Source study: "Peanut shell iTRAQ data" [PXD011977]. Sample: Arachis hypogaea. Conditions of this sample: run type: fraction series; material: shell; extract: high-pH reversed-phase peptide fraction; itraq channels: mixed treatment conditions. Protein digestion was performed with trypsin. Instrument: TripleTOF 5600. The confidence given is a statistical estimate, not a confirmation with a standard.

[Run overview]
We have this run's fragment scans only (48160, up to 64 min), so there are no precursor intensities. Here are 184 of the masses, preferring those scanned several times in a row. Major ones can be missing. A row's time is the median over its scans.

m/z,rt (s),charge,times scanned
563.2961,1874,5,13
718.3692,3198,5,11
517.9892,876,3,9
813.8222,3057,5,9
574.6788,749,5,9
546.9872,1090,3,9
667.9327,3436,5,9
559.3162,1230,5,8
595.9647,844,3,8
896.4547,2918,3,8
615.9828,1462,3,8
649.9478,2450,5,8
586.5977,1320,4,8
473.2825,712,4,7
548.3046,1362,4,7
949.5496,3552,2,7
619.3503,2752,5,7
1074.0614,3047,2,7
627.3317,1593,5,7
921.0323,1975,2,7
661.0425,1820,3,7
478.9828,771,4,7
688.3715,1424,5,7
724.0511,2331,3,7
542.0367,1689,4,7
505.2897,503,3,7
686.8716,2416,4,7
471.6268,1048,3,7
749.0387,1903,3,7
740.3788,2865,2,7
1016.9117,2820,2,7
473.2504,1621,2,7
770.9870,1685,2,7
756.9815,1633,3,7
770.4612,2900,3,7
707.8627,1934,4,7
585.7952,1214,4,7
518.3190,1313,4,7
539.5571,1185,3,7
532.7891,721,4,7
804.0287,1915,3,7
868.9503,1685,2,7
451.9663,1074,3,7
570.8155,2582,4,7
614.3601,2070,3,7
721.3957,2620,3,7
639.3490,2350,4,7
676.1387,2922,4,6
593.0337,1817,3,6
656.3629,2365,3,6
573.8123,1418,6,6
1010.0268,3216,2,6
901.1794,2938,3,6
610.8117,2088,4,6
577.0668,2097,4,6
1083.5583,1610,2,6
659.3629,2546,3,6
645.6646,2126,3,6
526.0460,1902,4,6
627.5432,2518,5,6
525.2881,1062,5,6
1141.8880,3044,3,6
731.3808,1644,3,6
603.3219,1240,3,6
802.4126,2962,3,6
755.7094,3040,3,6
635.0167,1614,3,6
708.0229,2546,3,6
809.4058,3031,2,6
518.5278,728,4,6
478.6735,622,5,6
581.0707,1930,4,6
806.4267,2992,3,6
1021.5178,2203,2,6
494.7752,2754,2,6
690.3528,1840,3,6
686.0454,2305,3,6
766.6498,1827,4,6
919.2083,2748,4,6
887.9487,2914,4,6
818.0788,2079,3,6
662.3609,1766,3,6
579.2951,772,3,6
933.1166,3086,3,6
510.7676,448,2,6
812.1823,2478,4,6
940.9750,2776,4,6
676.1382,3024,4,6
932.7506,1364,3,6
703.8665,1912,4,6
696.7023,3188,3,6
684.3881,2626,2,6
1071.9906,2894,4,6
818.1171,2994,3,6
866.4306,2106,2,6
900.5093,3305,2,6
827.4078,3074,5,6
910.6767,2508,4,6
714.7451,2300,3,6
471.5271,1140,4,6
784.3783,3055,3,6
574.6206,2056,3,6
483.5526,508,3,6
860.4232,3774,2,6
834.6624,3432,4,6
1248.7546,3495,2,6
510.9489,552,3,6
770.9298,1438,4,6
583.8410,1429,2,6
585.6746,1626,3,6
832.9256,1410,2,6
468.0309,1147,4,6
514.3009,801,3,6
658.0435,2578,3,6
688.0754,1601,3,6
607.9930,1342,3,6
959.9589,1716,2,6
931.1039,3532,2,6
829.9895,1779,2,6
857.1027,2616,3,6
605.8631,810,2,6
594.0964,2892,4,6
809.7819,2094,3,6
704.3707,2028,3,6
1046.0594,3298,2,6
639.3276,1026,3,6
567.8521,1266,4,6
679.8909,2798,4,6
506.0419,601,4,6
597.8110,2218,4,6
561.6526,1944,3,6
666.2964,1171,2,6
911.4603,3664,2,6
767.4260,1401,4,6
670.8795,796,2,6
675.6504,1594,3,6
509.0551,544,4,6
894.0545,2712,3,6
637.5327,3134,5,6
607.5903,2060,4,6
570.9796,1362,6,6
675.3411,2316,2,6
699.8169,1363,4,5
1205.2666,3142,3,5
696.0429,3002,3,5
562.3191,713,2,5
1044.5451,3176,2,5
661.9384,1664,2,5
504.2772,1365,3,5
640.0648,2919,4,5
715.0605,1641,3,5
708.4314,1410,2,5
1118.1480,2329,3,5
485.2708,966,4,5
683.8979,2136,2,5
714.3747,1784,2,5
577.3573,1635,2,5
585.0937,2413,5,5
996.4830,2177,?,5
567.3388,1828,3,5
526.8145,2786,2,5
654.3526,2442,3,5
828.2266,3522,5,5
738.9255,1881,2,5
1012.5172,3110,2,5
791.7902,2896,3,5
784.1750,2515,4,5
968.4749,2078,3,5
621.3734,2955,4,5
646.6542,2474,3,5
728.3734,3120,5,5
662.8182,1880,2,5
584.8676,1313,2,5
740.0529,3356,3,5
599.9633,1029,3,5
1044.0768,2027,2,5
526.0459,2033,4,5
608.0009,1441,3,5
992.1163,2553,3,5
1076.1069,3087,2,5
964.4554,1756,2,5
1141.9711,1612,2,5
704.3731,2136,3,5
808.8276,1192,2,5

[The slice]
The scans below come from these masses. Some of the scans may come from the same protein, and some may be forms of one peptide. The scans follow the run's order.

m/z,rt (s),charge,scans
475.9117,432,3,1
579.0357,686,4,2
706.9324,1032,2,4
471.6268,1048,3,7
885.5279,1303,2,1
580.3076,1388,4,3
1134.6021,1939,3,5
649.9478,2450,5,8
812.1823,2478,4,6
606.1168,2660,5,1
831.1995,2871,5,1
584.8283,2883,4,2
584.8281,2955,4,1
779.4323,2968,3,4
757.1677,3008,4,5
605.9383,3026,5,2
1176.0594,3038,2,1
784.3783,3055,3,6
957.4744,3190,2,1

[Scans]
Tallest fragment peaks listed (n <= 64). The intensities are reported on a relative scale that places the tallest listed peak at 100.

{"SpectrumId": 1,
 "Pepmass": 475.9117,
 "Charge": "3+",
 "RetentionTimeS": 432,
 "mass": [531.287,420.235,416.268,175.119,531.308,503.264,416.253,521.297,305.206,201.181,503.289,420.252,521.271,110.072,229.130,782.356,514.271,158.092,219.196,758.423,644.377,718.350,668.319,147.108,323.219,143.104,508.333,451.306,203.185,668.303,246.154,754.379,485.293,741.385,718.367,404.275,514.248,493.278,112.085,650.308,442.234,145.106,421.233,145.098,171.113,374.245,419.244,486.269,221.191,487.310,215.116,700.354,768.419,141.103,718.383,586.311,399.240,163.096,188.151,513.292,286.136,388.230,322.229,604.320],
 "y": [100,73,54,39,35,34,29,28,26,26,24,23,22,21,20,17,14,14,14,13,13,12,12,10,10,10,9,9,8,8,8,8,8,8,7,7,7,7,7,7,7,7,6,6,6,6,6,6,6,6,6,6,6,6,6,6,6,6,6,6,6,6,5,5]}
Annotated peaks: 175.119 (y1 +R) | 246.154 (y2 +A) | 416.268 (y4 +GL) | 531.287 (y5 +N[+0.9840]) | 644.377 (y6 +I) | 758.423 (y7 +N) | 420.235 (b1 +[+304.2054]-D) | 521.297 (b2 +T) | 668.319 (b3 +M[+15.9949]) | 782.356 (b4 +N) | 158.092 (y1-NH3) | 229.130 (y2-NH3) | 399.240 (y4-NH3) | 514.271 (y5-NH3) | 741.385 (y7-NH3) | 604.320 (b3-CH4SO) | 650.308 (b3-H2O) | 718.367 (b4-CH4SO) | 171.113 (int. GL) | 112.085 (R-NH3 immonium)
Interpretation: [+304.2054]-DTM[+15.9949]NIN[+0.9840]GLAR
Posterior probability: 99%
Also possible: none found

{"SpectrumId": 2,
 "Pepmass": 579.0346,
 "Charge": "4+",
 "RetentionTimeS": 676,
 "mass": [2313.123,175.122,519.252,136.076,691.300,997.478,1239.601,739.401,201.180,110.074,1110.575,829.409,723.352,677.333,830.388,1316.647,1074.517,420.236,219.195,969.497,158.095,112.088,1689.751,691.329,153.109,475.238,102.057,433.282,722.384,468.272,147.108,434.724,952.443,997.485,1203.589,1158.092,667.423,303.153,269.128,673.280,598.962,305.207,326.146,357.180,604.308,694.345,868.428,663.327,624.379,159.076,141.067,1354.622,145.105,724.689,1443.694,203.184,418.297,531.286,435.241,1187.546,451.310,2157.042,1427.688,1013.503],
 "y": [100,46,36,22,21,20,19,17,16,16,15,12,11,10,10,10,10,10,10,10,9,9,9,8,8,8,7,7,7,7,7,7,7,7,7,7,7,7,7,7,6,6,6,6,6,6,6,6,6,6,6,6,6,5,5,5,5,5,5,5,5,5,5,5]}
Annotated peaks: 175.122 (y1 +R) | 519.252 (y5) | 691.300 (y7 +GD) | 1074.517 (y10 +NLR) | 1203.589 (y11 +E) | 1316.647 (y12 +L) | 723.352 (y13^2 +E) | 1689.751 (y15 +N[+0.9840]E) | 468.272 (b1 +[+304.2054]-Y) | 624.379 (b2 +R) | 739.401 (b3 +N[+0.9840]) | 434.724 (b4^2 +E) | 997.485 (b5 +E) | 1110.575 (b6 +L) | 1239.601 (b7 +E) | 677.333 (b8^2 +N) | 598.962 (b12^3) | 158.095 (y1-NH3) | 673.280 (y7-H2O) | 830.388 (y8-NH3) | 1427.688 (y13-H2O) | 722.384 (b3-NH3) | 969.497 (a5) | 2313.123 (parent) | 159.076 (int. GT) | 112.088 (R-NH3 immonium) | 136.076 (Y immonium)
Interpretation: [+304.2054]-YRN[+0.9840]EELENLRGDGTGER
Posterior probability: 99%
Also possible: none found

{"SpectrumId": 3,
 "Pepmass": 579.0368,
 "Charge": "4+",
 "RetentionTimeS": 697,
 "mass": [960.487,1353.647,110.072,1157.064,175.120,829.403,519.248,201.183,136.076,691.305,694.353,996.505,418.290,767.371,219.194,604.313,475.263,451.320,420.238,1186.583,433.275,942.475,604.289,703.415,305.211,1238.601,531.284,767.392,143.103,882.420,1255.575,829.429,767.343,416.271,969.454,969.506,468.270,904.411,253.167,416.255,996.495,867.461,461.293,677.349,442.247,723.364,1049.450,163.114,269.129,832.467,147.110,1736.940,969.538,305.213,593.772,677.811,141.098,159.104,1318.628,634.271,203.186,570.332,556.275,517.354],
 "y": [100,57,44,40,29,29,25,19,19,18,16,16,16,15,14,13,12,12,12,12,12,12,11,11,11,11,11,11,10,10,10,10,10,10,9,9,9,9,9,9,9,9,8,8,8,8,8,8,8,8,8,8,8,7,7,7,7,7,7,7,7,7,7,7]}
Same precursor as scan 2 and at about the same time. A modification may sit on another residue here, which would move the fragments between the two sites. Shared peaks include that scan's b1, y1, y5 and y7.
Annotated peaks: 175.120 (y1 +R) | 519.248 (y5) | 634.271 (y6 +D) | 691.305 (y7 +G) | 960.487 (y9 +LR) | 468.270 (b1 +[+304.2054]-Y) | 867.461 (b4 +RNE) | 996.505 (b5 +E) | 1353.647 (b8 +LEN[+0.9840]) | 829.403 (y8-H2O) | 942.475 (y9-H2O) | 593.772 (y11-H2O^2) | 996.495 (b15-H2O^2) | 1157.064 (parent^2) | 136.076 (Y immonium) | 305.211 (whole tag)
Interpretation: [+304.2054]-YRNEELEN[+0.9840]LRGDGTGER
Posterior probability: 80%
Also possible: [+304.2054]-YRNEELENLRGDGTGER with an M+1 precursor (15%)

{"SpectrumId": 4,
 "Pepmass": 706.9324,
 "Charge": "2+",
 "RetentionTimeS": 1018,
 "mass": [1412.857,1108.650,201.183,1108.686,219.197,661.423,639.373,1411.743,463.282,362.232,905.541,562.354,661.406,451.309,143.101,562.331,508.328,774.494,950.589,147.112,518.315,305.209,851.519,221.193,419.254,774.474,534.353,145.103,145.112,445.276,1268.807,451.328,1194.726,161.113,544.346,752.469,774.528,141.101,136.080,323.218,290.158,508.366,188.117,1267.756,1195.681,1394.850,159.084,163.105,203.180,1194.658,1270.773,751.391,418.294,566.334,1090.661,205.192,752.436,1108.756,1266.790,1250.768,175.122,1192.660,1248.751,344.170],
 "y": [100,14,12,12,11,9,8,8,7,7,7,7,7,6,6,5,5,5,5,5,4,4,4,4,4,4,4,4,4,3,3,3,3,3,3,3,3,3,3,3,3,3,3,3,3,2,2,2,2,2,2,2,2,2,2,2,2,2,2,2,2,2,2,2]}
Annotated peaks: 639.373 (y3 +MGK[+304.2054]) | 752.469 (y4 +L) | 851.519 (y5 +V) | 950.589 (y6 +V) | 362.232 (b1 +[+304.2054]-G) | 463.282 (b2 +T) | 562.354 (b3 +V) | 661.423 (b4 +V) | 774.494 (b5 +L) | 905.541 (b6 +M) | 445.276 (b2-H2O) | 544.346 (b3-H2O) | 534.353 (a3) | 305.209 (whole tag)
Interpretation: [+304.2054]-GTVVLMGK[+304.2054]
Posterior probability: 99%
Also possible: none found

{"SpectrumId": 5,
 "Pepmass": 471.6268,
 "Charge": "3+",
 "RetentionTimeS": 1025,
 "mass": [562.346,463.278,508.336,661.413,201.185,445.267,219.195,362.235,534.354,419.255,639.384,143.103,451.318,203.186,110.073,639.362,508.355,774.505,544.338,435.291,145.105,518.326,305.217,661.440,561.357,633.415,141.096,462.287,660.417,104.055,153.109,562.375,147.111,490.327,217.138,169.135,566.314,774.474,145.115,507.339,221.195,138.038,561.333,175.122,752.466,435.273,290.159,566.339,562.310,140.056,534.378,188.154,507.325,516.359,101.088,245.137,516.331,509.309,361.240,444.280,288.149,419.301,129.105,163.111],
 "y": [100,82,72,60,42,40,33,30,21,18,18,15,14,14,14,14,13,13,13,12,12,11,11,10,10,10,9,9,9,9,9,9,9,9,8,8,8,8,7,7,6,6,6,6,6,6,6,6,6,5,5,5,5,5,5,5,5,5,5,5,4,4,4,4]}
Same neutral mass as scan 4, at another charge and at about the same time. Recurring here: scan 4's b1, b2, b3, b4, b5, y3 and y4.
Annotated peaks: 451.318 (y1 +K[+304.2054]) | 508.336 (y2 +G) | 639.384 (y3 +M) | 752.466 (y4 +L) | 362.235 (b1 +[+304.2054]-G) | 463.278 (b2 +T) | 562.346 (b3 +V) | 661.413 (b4 +V) | 774.505 (b5 +L) | 490.327 (y2-H2O) | 445.267 (b2-H2O) | 544.338 (b3-H2O) | 435.291 (a2) | 534.354 (a3) | 104.055 (M immonium)
Interpretation: [+304.2054]-GTVVLMGK[+304.2054]
Posterior probability: 99%
Also possible: none found

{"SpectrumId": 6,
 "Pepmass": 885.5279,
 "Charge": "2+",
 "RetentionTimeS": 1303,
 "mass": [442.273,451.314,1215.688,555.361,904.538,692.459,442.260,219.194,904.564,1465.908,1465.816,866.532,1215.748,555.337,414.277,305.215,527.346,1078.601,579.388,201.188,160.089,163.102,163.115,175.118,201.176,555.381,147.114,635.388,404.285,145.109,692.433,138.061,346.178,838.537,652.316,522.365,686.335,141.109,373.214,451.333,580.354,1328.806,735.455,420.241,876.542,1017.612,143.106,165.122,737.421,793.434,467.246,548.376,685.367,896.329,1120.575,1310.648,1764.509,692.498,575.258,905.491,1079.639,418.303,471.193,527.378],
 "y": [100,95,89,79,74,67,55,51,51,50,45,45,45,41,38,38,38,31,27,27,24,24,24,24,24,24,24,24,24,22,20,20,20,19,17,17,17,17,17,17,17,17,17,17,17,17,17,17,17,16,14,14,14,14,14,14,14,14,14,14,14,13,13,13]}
Annotated peaks: 451.314 (y1 +K[+304.2054]) | 522.365 (y2 +A) | 579.388 (y3 +G) | 692.459 (y4 +L) | 904.538 (y6 +PN[+0.9840]) | 1017.612 (y7 +L) | 1215.748 (y9 +PT) | 1328.806 (y10 +L) | 442.273 (b1 +[+304.2054]-H) | 555.361 (b2 +L) | 866.532 (b5 +PTL) | 1078.601 (b7 +PN[+0.9840]) | 735.455 (b4-H2O) | 414.277 (a1) | 876.542 (parent-H2O^2) | 305.215 (whole tag)
Interpretation: [+304.2054]-HLPTLPN[+0.9840]LGAK[+304.2054]
Posterior probability: 98%
Also possible: none found

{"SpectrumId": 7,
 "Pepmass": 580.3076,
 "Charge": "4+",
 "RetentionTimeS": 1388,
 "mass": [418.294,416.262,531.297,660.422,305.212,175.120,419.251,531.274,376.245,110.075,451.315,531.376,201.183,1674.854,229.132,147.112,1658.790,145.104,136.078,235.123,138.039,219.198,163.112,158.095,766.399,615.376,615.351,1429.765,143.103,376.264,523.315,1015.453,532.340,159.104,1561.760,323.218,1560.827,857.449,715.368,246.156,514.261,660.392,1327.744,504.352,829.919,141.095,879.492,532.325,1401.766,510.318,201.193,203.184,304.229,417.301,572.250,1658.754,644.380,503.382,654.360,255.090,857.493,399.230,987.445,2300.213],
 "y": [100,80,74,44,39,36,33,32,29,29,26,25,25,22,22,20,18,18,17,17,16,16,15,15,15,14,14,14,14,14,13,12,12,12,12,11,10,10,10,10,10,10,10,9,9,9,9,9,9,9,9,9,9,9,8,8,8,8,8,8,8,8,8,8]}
Against scan 1, this peptide measures about 892.49 Da heavier. The peaks in common include scan 1's y1, y2, y4, y5 and y6. Moved by the same mass: scan 1's b3 to 1560.827 (b10 here), b4 to 1674.854 (b11 here).
Annotated peaks: 175.120 (y1 +R) | 246.156 (y2 +A) | 416.262 (y4 +GL) | 531.297 (y5 +N[+0.9840]) | 644.380 (y6 +I) | 1561.760 (y13) | 1658.790 (y14 +P) | 829.919 (y14^2) | 418.294 (b1 +[+304.2054]-L) | 531.376 (b2 +L) | 660.422 (b3 +E) | 1429.765 (b9) | 1560.827 (b10 +M) | 1674.854 (b11 +N) | 715.368 (b16^3) | 158.095 (y1-NH3) | 229.132 (y2-NH3) | 399.230 (y4-NH3) | 514.261 (y5-NH3) | 503.382 (a2) | 136.078 (Y immonium) | 305.212 (whole tag)
Interpretation: [+304.2054]-LLEPHYRDTMNIN[+0.9840]GLAR
Posterior probability: 99%
Also possible: none found

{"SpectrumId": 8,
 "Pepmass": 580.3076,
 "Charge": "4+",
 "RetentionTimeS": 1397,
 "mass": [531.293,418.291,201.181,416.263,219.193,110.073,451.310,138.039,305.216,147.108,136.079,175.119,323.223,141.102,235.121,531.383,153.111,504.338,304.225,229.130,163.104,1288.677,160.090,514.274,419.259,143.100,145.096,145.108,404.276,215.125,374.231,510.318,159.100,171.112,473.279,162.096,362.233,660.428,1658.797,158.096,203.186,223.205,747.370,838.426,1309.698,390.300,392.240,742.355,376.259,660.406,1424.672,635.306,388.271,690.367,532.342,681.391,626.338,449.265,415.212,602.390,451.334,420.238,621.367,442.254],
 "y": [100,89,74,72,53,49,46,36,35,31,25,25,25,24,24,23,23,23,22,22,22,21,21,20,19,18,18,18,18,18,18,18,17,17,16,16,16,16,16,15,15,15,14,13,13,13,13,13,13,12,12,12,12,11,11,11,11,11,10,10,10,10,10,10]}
Same precursor as scan 7 and at about the same time. Shared peaks include that scan's b1, b2, b3, y1, y4, y5 and y14.
Annotated peaks: 175.119 (y1 +R) | 416.263 (y4 +GLA) | 531.293 (y5 +N[+0.9840]) | 1424.672 (y12) | 1658.797 (y14 +PH) | 418.291 (b1 +[+304.2054]-L) | 531.383 (b2 +L) | 660.428 (b3 +E) | 158.096 (y1-NH3) | 229.130 (y2-NH3) | 390.300 (a1) | 110.073 (H immonium) | 136.079 (Y immonium)
Interpretation: [+304.2054]-LLEPHYRDTMNIN[+0.9840]GLAR
Posterior probability: 65%
Also possible: none found

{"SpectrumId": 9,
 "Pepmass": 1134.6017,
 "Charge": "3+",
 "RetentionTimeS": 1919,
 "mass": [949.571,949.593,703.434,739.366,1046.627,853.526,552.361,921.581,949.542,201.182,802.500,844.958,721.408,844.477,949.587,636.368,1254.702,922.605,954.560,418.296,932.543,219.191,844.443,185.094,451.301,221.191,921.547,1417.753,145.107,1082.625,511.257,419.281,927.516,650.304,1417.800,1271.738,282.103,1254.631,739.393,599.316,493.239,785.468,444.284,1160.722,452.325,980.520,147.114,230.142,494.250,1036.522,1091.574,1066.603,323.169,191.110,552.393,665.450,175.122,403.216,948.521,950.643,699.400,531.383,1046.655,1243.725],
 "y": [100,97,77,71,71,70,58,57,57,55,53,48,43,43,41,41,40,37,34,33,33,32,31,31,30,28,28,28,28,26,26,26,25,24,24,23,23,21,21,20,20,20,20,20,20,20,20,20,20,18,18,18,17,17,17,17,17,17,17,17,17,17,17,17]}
Annotated peaks: 552.361 (y2 +TK[+304.2054]) | 665.450 (y3 +I) | 853.526 (y5 +ST) | 954.560 (y6 +T) | 1082.625 (y7 +Q) | 1254.702 (y9 +GD) | 1417.753 (y10 +Y) | 703.434 (b3 +[+304.2054]-RLE) | 802.500 (b4 +V) | 949.571 (b5 +F) | 1046.627 (b6 +P) | 1271.738 (b8 +PQ) | 636.368 (b8^2) | 844.477 (b12^2) | 785.468 (b4-NH3) | 932.543 (b5-NH3) | 721.408 (b10-H2O^2) | 927.516 (b14-H2O^2) | 921.581 (a5) | 323.169 (int. PPQ) | 403.216 (int. TSTI)
Interpretation: [+304.2054]-RLEVFPPQSTLDPSIYGDQTSTITK[+304.2054]
Posterior probability: 99%
Also possible: none found

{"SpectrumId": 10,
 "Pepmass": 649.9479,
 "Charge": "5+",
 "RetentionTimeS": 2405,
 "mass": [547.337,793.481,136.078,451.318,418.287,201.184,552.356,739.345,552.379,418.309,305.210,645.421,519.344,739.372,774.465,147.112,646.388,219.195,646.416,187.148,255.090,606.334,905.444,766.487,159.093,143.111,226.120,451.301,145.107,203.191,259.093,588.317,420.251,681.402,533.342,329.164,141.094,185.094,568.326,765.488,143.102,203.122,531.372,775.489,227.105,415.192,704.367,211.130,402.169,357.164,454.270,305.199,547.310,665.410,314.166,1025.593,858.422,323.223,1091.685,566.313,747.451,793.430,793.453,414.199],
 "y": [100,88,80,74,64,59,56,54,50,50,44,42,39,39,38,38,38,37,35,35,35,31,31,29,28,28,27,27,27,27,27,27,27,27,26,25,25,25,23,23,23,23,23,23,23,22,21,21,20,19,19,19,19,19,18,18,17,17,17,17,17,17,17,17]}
Compared with scan 9, this peptide measures about 156.08 Da lighter. The peaks in common include that scan's y2. Moved by the same mass: that scan's b4 to 646.416 (b3 here), b5 to 793.481 (b4 here).
Annotated peaks: 451.318 (y1 +K[+304.2054]) | 552.356 (y2 +T) | 766.487 (y4 +TI) | 547.337 (b2 +[+304.2054]-LE) | 646.416 (b3 +V) | 793.481 (b4 +F) | 519.344 (a2) | 414.199 (int. PQST) | 136.078 (Y immonium) | 305.210 (whole tag)
Interpretation: [+304.2054]-LEVFPPQSTLDPSIYGDQTSTITK[+304.2054]
Posterior probability: 90%
Also possible: none found

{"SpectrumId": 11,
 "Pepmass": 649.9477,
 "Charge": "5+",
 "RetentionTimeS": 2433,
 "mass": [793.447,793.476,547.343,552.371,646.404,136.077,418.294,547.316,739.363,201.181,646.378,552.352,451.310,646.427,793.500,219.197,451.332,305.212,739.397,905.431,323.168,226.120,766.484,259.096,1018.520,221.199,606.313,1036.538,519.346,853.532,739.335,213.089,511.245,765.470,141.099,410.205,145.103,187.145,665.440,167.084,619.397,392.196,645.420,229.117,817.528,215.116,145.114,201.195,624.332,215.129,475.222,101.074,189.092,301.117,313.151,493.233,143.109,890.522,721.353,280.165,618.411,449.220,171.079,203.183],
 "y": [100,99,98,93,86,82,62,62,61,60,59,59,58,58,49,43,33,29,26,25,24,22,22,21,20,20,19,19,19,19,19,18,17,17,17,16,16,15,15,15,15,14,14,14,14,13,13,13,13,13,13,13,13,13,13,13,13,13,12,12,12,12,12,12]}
The same precursor as scan 10 and at about the same time. Recurring here: that scan's b2, b3, b4, y1 and y4.
Annotated peaks: 451.310 (y1 +K[+304.2054]) | 552.371 (y2 +T) | 665.440 (y3 +I) | 766.484 (y4 +T) | 853.532 (y5 +S) | 418.294 (b1 +[+304.2054]-L) | 547.343 (b2 +E) | 646.404 (b3 +V) | 793.476 (b4 +F) | 890.522 (b5 +P) | 519.346 (a2) | 618.411 (a3) | 313.151 (int. PQS) | 323.168 (int. PPQ) | 511.245 (int. PPQST) | 624.332 (int. PPQSTL) | 136.077 (Y immonium) | 305.212 (whole tag)
Interpretation: [+304.2054]-LEVFPPQSTLDPSIYGDQTSTITK[+304.2054]
Posterior probability: 90%
Also possible: none found

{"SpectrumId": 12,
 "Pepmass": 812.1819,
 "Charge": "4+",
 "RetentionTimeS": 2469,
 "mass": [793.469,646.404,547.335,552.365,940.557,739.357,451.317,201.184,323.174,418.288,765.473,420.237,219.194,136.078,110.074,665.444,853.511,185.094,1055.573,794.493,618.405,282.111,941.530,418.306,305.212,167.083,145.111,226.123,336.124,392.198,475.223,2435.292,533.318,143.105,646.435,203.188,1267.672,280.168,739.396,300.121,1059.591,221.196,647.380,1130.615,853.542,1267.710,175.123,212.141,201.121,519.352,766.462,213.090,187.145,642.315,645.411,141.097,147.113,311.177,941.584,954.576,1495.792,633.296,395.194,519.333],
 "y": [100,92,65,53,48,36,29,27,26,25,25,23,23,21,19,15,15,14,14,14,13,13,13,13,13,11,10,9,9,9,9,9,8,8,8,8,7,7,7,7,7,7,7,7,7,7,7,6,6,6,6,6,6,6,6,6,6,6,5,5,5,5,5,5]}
The same neutral mass as scan 11, at another charge. The peaks in common include scan 11's b1, b2, b3, b4, y1, y2, y3 and y5.
Annotated peaks: 451.317 (y1 +K[+304.2054]) | 552.365 (y2 +T) | 665.444 (y3 +I) | 853.542 (y5 +ST) | 954.576 (y6 +T) | 418.288 (b1 +[+304.2054]-L) | 547.335 (b2 +E) | 646.404 (b3 +V) | 793.469 (b4 +F) | 533.318 (y7-NH3^2) | 2435.292 (y20-H2O) | 519.352 (a2) | 618.405 (a3) | 765.473 (a4) | 201.121 (int. SI) | 136.078 (Y immonium) | 305.212 (whole tag)
Interpretation: [+304.2054]-LEVFPPQSTLDPSIYGDQTSTITK[+304.2054]
Posterior probability: 90%
Also possible: none found

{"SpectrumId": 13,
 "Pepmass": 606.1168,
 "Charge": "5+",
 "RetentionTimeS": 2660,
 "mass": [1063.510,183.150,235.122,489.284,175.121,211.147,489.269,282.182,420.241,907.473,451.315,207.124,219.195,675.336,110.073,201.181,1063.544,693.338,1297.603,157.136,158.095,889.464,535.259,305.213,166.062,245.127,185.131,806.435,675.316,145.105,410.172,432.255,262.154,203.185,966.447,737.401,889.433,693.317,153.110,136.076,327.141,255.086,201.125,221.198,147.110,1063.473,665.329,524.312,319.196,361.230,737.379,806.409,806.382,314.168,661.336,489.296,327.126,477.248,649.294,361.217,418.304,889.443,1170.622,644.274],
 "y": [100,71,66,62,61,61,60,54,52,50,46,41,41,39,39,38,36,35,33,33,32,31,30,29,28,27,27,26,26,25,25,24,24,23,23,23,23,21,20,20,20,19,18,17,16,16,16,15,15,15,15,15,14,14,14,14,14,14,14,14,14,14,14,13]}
Annotated peaks: 175.121 (y1 +R) | 262.154 (y2 +S) | 361.217 (y3 +V) | 432.255 (y4 +A) | 489.284 (y5 +G) | 737.401 (y7 +TF) | 966.447 (y10 +GGD) | 1063.510 (y11 +P) | 1297.603 (y13 +PH) | 420.241 (b1 +[+304.2054]-N[+0.9840]) | 535.259 (b2 +D) | 693.338 (b4 +GT) | 806.409 (b5 +L) | 907.473 (b6 +T) | 158.095 (y1-NH3) | 245.127 (y2-NH3) | 675.316 (b4-H2O) | 889.464 (b6-H2O) | 1170.622 (b9-H2O) | 282.182 (int. PLA) | 314.168 (int. AIE) | 524.312 (int. PLAIE) | 110.073 (H immonium) | 305.213 (whole tag)
Interpretation: [+304.2054]-N[+0.9840]DGTLTPLAIELSVPHPGGDTFGAVSR
Posterior probability: 99%
Also possible: none found

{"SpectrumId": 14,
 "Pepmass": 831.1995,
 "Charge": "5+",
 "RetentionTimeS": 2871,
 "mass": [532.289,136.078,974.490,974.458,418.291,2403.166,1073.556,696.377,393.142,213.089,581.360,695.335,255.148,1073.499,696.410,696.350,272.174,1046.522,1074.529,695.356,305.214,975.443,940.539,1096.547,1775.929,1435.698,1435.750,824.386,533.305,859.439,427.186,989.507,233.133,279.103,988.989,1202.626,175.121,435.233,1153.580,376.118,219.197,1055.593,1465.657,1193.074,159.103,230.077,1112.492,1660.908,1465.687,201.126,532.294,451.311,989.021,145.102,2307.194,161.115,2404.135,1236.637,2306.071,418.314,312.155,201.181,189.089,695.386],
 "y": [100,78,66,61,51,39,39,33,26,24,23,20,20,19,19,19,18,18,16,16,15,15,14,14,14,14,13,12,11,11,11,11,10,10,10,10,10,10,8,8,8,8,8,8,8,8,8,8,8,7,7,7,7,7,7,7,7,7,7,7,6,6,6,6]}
Annotated peaks: 175.121 (y1 +R) | 272.174 (y2 +P) | 435.233 (y3 +Y) | 532.289 (y4 +P) | 695.356 (y5 +Y) | 824.386 (y6 +E) | 1112.492 (y10) | 1435.698 (y13 +PIL) | 1775.929 (y16 +LAR) | 989.021 (y18^2 +NS) | 1046.522 (y19^2 +D) | 1153.580 (y21^2 +DV) | 2403.166 (y22 +P) | 418.291 (b1 +[+304.2054]-I) | 581.360 (b2 +Y) | 696.377 (b3 +D) | 859.439 (b4 +Y) | 974.490 (b5 +D) | 1073.556 (b6 +V) | 1465.687 (b9 +YND) | 255.148 (y2-NH3) | 1193.074 (y22-H2O^2) | 230.077 (int. ND) | 312.155 (int. PDV) | 393.142 (int. YND) | 136.078 (Y immonium) | 305.214 (whole tag)
Interpretation: [+304.2054]-IYDYDVYNDLGNPDVDNSLARPILGGSSEYPYPR
Posterior probability: 99%
Also possible: none found

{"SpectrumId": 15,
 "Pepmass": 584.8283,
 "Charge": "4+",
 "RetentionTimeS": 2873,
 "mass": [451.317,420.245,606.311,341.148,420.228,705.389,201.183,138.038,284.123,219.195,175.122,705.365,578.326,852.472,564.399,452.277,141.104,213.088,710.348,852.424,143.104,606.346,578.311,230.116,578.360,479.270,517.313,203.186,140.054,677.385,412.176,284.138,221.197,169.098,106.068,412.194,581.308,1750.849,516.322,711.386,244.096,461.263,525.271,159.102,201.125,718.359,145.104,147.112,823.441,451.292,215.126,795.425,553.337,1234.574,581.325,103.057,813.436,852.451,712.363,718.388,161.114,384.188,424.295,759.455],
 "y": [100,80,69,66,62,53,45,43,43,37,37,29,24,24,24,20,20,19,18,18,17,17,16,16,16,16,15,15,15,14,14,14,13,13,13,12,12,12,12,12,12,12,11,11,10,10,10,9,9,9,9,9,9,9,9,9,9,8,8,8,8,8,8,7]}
Annotated peaks: 451.317 (y1 +K[+304.2054]) | 564.399 (y2 +I) | 420.245 (b1 +[+304.2054]-N[+0.9840]) | 606.311 (b2 +W) | 705.389 (b3 +V) | 852.451 (b4 +F) | 578.326 (a2) | 677.385 (a3) | 284.123 (int. PAD)
Interpretation: [+304.2054]-N[+0.9840]WVFPDQALPADLIK[+304.2054]
Posterior probability: 65%
Also possible: none found

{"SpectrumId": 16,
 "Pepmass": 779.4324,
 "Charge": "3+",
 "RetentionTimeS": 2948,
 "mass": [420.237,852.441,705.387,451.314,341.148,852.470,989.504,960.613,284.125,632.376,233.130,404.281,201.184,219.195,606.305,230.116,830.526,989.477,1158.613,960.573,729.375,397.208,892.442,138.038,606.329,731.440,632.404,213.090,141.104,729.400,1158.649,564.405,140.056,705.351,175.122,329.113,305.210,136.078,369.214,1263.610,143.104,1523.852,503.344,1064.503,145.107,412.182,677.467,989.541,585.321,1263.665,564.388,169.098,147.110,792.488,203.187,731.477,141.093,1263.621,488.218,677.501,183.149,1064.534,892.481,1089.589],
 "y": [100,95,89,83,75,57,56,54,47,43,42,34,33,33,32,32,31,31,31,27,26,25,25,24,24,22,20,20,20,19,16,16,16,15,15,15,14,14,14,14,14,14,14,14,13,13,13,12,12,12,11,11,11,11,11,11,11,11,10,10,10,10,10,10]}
Annotated peaks: 451.314 (y1 +K[+304.2054]) | 564.405 (y2 +I) | 960.613 (y6) | 420.237 (b1 +[+304.2054]-N[+0.9840]) | 606.329 (b2 +W) | 705.387 (b3 +V) | 852.470 (b4 +F) | 1064.534 (b6 +PD) | 1263.621 (b8 +QA) | 284.125 (int. PAD) | 341.148 (int. PDQ) | 397.208 (int. LPAD) | 412.182 (int. PDQA) | 305.210 (whole tag)
Interpretation: [+304.2054]-N[+0.9840]WVFPDQALPADLIK[+304.2054]
Posterior probability: 99%
Also possible: none found

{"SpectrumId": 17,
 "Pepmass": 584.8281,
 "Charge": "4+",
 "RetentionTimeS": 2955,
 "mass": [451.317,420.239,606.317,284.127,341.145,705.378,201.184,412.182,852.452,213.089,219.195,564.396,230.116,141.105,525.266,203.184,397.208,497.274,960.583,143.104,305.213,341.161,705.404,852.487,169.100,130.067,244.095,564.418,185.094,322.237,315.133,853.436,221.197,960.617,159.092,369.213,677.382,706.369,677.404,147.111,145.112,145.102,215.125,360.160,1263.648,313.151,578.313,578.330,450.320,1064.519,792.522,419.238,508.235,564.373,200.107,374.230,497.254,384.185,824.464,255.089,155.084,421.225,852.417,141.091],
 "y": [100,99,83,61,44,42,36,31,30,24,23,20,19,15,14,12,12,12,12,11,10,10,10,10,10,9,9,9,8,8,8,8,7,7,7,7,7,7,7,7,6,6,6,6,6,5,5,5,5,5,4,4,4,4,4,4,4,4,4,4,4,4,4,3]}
Same neutral mass as scan 16, at another charge and at about the same time. Shared peaks include scan 16's b2, b3, b4, b6, b8, y1, y2 and y6.
Annotated peaks: 451.317 (y1 +K[+304.2054]) | 564.396 (y2 +I) | 792.522 (y4 +DL) | 960.617 (y6 +PA) | 420.239 (b1 +[+304.2054]-N[+0.9840]) | 606.317 (b2 +W) | 705.378 (b3 +V) | 852.452 (b4 +F) | 1064.519 (b6 +PD) | 1263.648 (b8 +QA) | 578.330 (a2) | 677.382 (a3) | 824.464 (a4) | 341.145 (int. PDQ) | 397.208 (int. LPAD) | 412.182 (int. PDQA) | 525.266 (int. PDQAL) | 159.092 (W immonium) | 305.213 (whole tag)
Interpretation: [+304.2054]-N[+0.9840]WVFPDQALPADLIK[+304.2054]
Posterior probability: 99%
Also possible: none found

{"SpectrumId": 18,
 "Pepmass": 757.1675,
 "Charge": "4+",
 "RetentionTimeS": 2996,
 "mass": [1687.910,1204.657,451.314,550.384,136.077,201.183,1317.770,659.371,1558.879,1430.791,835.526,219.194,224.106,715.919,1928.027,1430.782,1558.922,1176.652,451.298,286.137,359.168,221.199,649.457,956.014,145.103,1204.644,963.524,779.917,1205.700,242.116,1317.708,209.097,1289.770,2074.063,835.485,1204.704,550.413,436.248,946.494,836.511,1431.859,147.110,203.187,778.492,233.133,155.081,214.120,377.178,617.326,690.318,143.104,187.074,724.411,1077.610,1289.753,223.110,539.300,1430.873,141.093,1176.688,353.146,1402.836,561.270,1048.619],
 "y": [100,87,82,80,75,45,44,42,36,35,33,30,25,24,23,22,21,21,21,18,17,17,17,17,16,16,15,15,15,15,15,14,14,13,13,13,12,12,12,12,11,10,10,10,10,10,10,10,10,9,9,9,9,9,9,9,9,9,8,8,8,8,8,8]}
Annotated peaks: 451.314 (y1 +K[+304.2054]) | 550.384 (y2 +V) | 649.457 (y3 +V) | 778.492 (y4 +E) | 835.526 (y5 +G) | 436.248 (b1 +[+304.2054]-M) | 963.524 (b5) | 1204.657 (b7 +LQ) | 1317.770 (b8 +L) | 659.371 (b8^2) | 715.919 (b9^2 +L) | 1558.879 (b10 +Q) | 1687.910 (b11 +E) | 946.494 (b5-NH3) | 956.014 (b14-H2O^2) | 2074.063 (b15-H2O) | 1289.753 (a8) | 155.081 (int. PG) | 286.137 (int. VGE) | 136.077 (Y immonium)
Interpretation: [+304.2054]-MLREELQLLQEPGSYVGEVVK[+304.2054]
Posterior probability: 99%
Also possible: none found

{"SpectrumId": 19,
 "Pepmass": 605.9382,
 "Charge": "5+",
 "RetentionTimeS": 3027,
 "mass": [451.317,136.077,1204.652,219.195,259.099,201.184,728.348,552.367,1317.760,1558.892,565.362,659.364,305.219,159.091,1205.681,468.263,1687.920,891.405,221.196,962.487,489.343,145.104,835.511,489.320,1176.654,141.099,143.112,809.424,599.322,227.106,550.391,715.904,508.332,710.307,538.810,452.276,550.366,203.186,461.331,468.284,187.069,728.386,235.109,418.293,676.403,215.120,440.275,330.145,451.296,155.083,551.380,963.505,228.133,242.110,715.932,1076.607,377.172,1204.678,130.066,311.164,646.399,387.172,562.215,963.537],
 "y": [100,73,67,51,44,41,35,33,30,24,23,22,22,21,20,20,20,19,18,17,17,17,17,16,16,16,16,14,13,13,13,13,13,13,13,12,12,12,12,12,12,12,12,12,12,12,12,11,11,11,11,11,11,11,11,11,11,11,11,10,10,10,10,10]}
The same neutral mass as scan 18, at another charge. Shared peaks include that scan's b7, b8, b9^2, b10, b11, y1, y2 and y5.
Annotated peaks: 451.317 (y1 +K[+304.2054]) | 550.391 (y2 +V) | 835.511 (y5 +GEV) | 963.537 (b5) | 1076.607 (b6 +L) | 538.810 (b6^2) | 1204.678 (b7 +Q) | 1317.760 (b8 +L) | 715.932 (b9^2 +L) | 1558.892 (b10 +Q) | 1687.920 (b11 +E) | 136.077 (Y immonium)
Interpretation: [+304.2054]-MLREELQLLQEPGSYVGEVVK[+304.2054]
Posterior probability: 99%
Also possible: none found

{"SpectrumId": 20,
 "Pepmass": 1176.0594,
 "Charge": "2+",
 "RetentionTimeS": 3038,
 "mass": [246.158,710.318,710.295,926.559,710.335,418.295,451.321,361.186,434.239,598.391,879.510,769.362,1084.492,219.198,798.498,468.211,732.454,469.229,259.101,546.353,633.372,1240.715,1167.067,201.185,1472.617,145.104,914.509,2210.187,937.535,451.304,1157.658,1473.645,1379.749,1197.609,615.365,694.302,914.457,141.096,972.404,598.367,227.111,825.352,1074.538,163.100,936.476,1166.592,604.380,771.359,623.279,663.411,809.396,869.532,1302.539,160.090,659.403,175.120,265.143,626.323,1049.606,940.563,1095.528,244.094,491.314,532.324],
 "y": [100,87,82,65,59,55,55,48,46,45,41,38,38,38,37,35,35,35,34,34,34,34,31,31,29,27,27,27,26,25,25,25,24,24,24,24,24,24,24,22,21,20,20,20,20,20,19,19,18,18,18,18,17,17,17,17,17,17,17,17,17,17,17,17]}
Annotated peaks: 175.120 (y1 +R) | 246.158 (y2 +A) | 361.186 (y3 +D) | 623.279 (y5 +FD) | 710.318 (y6 +S) | 825.352 (y7 +D) | 972.404 (y8 +F) | 1302.539 (y11 +NSE) | 1472.617 (y13 +GL) | 418.295 (b1 +[+304.2054]-L) | 546.353 (b2 +Q) | 732.454 (b4 +SV) | 879.510 (b5 +F) | 1379.749 (b10) | 615.365 (b3-H2O) | 1167.067 (parent-H2O^2)
Interpretation: [+304.2054]-LQSVFGLNSEFDSFDDAR
Posterior probability: 99%
Also possible: none found

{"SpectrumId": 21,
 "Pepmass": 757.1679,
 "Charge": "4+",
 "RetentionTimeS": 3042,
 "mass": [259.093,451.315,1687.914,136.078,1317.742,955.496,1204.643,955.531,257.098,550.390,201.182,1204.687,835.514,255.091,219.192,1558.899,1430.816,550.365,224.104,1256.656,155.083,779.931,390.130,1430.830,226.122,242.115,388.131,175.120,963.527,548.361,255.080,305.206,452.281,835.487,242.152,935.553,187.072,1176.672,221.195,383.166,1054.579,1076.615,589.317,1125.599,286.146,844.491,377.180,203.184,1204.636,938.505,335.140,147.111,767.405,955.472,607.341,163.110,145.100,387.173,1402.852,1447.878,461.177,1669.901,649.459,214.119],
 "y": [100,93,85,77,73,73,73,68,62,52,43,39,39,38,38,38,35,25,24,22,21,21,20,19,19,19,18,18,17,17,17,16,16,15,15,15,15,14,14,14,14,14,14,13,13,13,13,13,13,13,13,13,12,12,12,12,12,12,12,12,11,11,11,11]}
Same precursor as scan 18. Recurring here: that scan's b5, b8, b10, b11, y1, y2, y3 and y5.
Annotated peaks: 451.315 (y1 +K[+304.2054]) | 550.390 (y2 +V) | 649.459 (y3 +V) | 835.514 (y5 +GE) | 963.527 (b5) | 1076.615 (b6 +L) | 1204.687 (b7 +Q) | 1317.742 (b8 +L) | 1430.830 (b9 +L) | 1558.899 (b10 +Q) | 1687.914 (b11 +E) | 1669.901 (b11-H2O) | 1176.672 (a7) | 1402.852 (a9) | 224.104 (int. PGS-H2O) | 242.115 (int. PGS) | 136.078 (Y immonium)
Interpretation: [+304.2054]-MLREELQLLQEPGSYVGEVVK[+304.2054]
Posterior probability: 99%
Also possible: none found

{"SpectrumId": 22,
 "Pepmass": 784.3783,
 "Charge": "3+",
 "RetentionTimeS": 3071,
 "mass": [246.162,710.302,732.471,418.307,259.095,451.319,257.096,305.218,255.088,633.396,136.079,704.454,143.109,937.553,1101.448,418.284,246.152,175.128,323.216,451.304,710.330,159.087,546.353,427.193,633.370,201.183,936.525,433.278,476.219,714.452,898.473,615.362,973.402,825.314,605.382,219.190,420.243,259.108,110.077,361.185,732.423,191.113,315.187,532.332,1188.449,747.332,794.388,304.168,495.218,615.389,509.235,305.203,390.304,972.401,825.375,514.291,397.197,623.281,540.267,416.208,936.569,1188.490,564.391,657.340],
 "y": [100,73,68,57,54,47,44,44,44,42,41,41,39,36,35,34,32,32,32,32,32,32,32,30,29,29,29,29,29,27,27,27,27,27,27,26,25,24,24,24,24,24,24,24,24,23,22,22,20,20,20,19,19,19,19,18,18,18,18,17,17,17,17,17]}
Same neutral mass as scan 20, at another charge. Recurring here: scan 20's b2, y2, y3, y5, y6 and y8.
Annotated peaks: 246.152 (y2 +AR) | 361.185 (y3 +D) | 476.219 (y4 +D) | 623.281 (y5 +F) | 710.302 (y6 +S) | 972.401 (y8 +FD) | 1101.448 (y9 +E) | 1188.490 (y10 +S) | 546.353 (b2 +[+304.2054]-LQ) | 633.396 (b3 +S) | 714.452 (b4-H2O) | 390.304 (a1) | 605.382 (a3) | 304.168 (int. VFG)
Interpretation: [+304.2054]-LQSVFGLNSEFDSFDDAR
Posterior probability: 98%
Also possible: none found

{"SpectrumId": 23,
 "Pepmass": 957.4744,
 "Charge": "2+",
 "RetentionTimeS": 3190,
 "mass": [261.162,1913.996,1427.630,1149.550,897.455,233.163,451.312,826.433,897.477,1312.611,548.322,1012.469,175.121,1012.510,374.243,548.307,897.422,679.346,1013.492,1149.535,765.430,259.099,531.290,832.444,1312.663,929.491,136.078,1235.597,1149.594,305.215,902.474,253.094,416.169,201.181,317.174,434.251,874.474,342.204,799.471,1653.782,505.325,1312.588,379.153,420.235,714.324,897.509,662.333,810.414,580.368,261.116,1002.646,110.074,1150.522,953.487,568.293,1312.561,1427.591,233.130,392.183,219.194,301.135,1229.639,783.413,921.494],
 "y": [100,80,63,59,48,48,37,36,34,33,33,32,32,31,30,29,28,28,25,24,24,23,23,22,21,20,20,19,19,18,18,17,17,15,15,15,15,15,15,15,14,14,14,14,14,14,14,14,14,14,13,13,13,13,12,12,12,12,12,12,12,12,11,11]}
Annotated peaks: 175.121 (y1 +R) | 548.322 (y4 +PYL) | 826.433 (y6 +FM) | 897.455 (y7 +A) | 1012.510 (y8 +D) | 1149.550 (y9 +H) | 1312.611 (y10 +Y) | 1427.630 (y11 +D) | 714.324 (y11^2) | 1653.782 (y13 +IL) | 261.162 (b2 +LF) | 374.243 (b3 +I) | 765.430 (b6 +LDY) | 902.474 (b7 +H) | 1235.597 (b10 +DAF) | 531.290 (y4-NH3) | 662.333 (y5-NH3) | 233.163 (a2) | 253.094 (int. HD) | 342.204 (int. ILD) | 392.183 (int. LDY) | 110.074 (H immonium) | 136.078 (Y immonium)
Interpretation: LFILDYHDAFMPYLR
Posterior probability: 99%
Also possible: none found

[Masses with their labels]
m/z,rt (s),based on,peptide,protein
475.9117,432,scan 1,[+304.2054]-DTM[+15.9949]NIN[+0.9840]GLAR,Lipoxygenase (A0A6B9V5K7)
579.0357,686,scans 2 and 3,[+304.2054]-YRN[+0.9840]EELENLRGDGTGER,Lipoxygenase (A0A6B9V5K7)
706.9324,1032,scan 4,[+304.2054]-GTVVLMGK[+304.2054],a variant or close relative of Lipoxygenase (A0A6B9V5K7)
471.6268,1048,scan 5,[+304.2054]-GTVVLMGK[+304.2054],a variant or close relative of Lipoxygenase (A0A6B9V5K7)
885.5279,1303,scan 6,[+304.2054]-HLPTLPN[+0.9840]LGAK[+304.2054],Lipoxygenase (A0A6B9V5K7)
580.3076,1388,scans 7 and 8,[+304.2054]-LLEPHYRDTMNIN[+0.9840]GLAR,Lipoxygenase (A0A6B9V5K7)
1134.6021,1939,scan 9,[+304.2054]-RLEVFPPQSTLDPSIYGDQTSTITK[+304.2054],Lipoxygenase (A0A6B9V5K7)
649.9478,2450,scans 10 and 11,[+304.2054]-LEVFPPQSTLDPSIYGDQTSTITK[+304.2054],Lipoxygenase (A0A6B9V5K7)
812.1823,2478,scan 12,[+304.2054]-LEVFPPQSTLDPSIYGDQTSTITK[+304.2054],Lipoxygenase (A0A6B9V5K7)
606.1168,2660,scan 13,[+304.2054]-N[+0.9840]DGTLTPLAIELSVPHPGGDTFGAVSR,Lipoxygenase (A0A6B9V5K7)
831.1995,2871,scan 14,[+304.2054]-IYDYDVYNDLGNPDVDNSLARPILGGSSEYPYPR,Lipoxygenase (A0A6B9V5K7)
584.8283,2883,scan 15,[+304.2054]-N[+0.9840]WVFPDQALPADLIK[+304.2054] (uncertain),"Lipoxygenase (A0A6B9V5K7), if the peptide is right"
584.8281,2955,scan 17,[+304.2054]-N[+0.9840]WVFPDQALPADLIK[+304.2054],Lipoxygenase (A0A6B9V5K7)
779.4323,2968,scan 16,[+304.2054]-N[+0.9840]WVFPDQALPADLIK[+304.2054],Lipoxygenase (A0A6B9V5K7)
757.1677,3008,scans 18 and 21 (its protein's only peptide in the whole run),[+304.2054]-MLREELQLLQEPGSYVGEVVK[+304.2054],AAA+ ATPase domain-containing protein (A0A445DL53) (rests on one peptide)
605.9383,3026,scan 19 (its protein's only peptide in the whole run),[+304.2054]-MLREELQLLQEPGSYVGEVVK[+304.2054],AAA+ ATPase domain-containing protein (A0A445DL53) (rests on one peptide)
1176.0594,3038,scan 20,[+304.2054]-LQSVFGLNSEFDSFDDAR,Lipoxygenase (A0A6B9V5K7)
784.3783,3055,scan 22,[+304.2054]-LQSVFGLNSEFDSFDDAR,Lipoxygenase (A0A6B9V5K7)
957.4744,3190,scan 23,LFILDYHDAFMPYLR,Lipoxygenase (A0A6B9V5K7)

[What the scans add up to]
- Scans 1, 2, 3, 4, 5, 6, 7, 9, 10, 11, 12, 13, 14, 16, 17, 20, 22 and 23: 12 peptides of Lipoxygenase (DS421_19g647410, A0A6B9V5K7) or of its close relatives. Scans 8 and 15 may belong here too.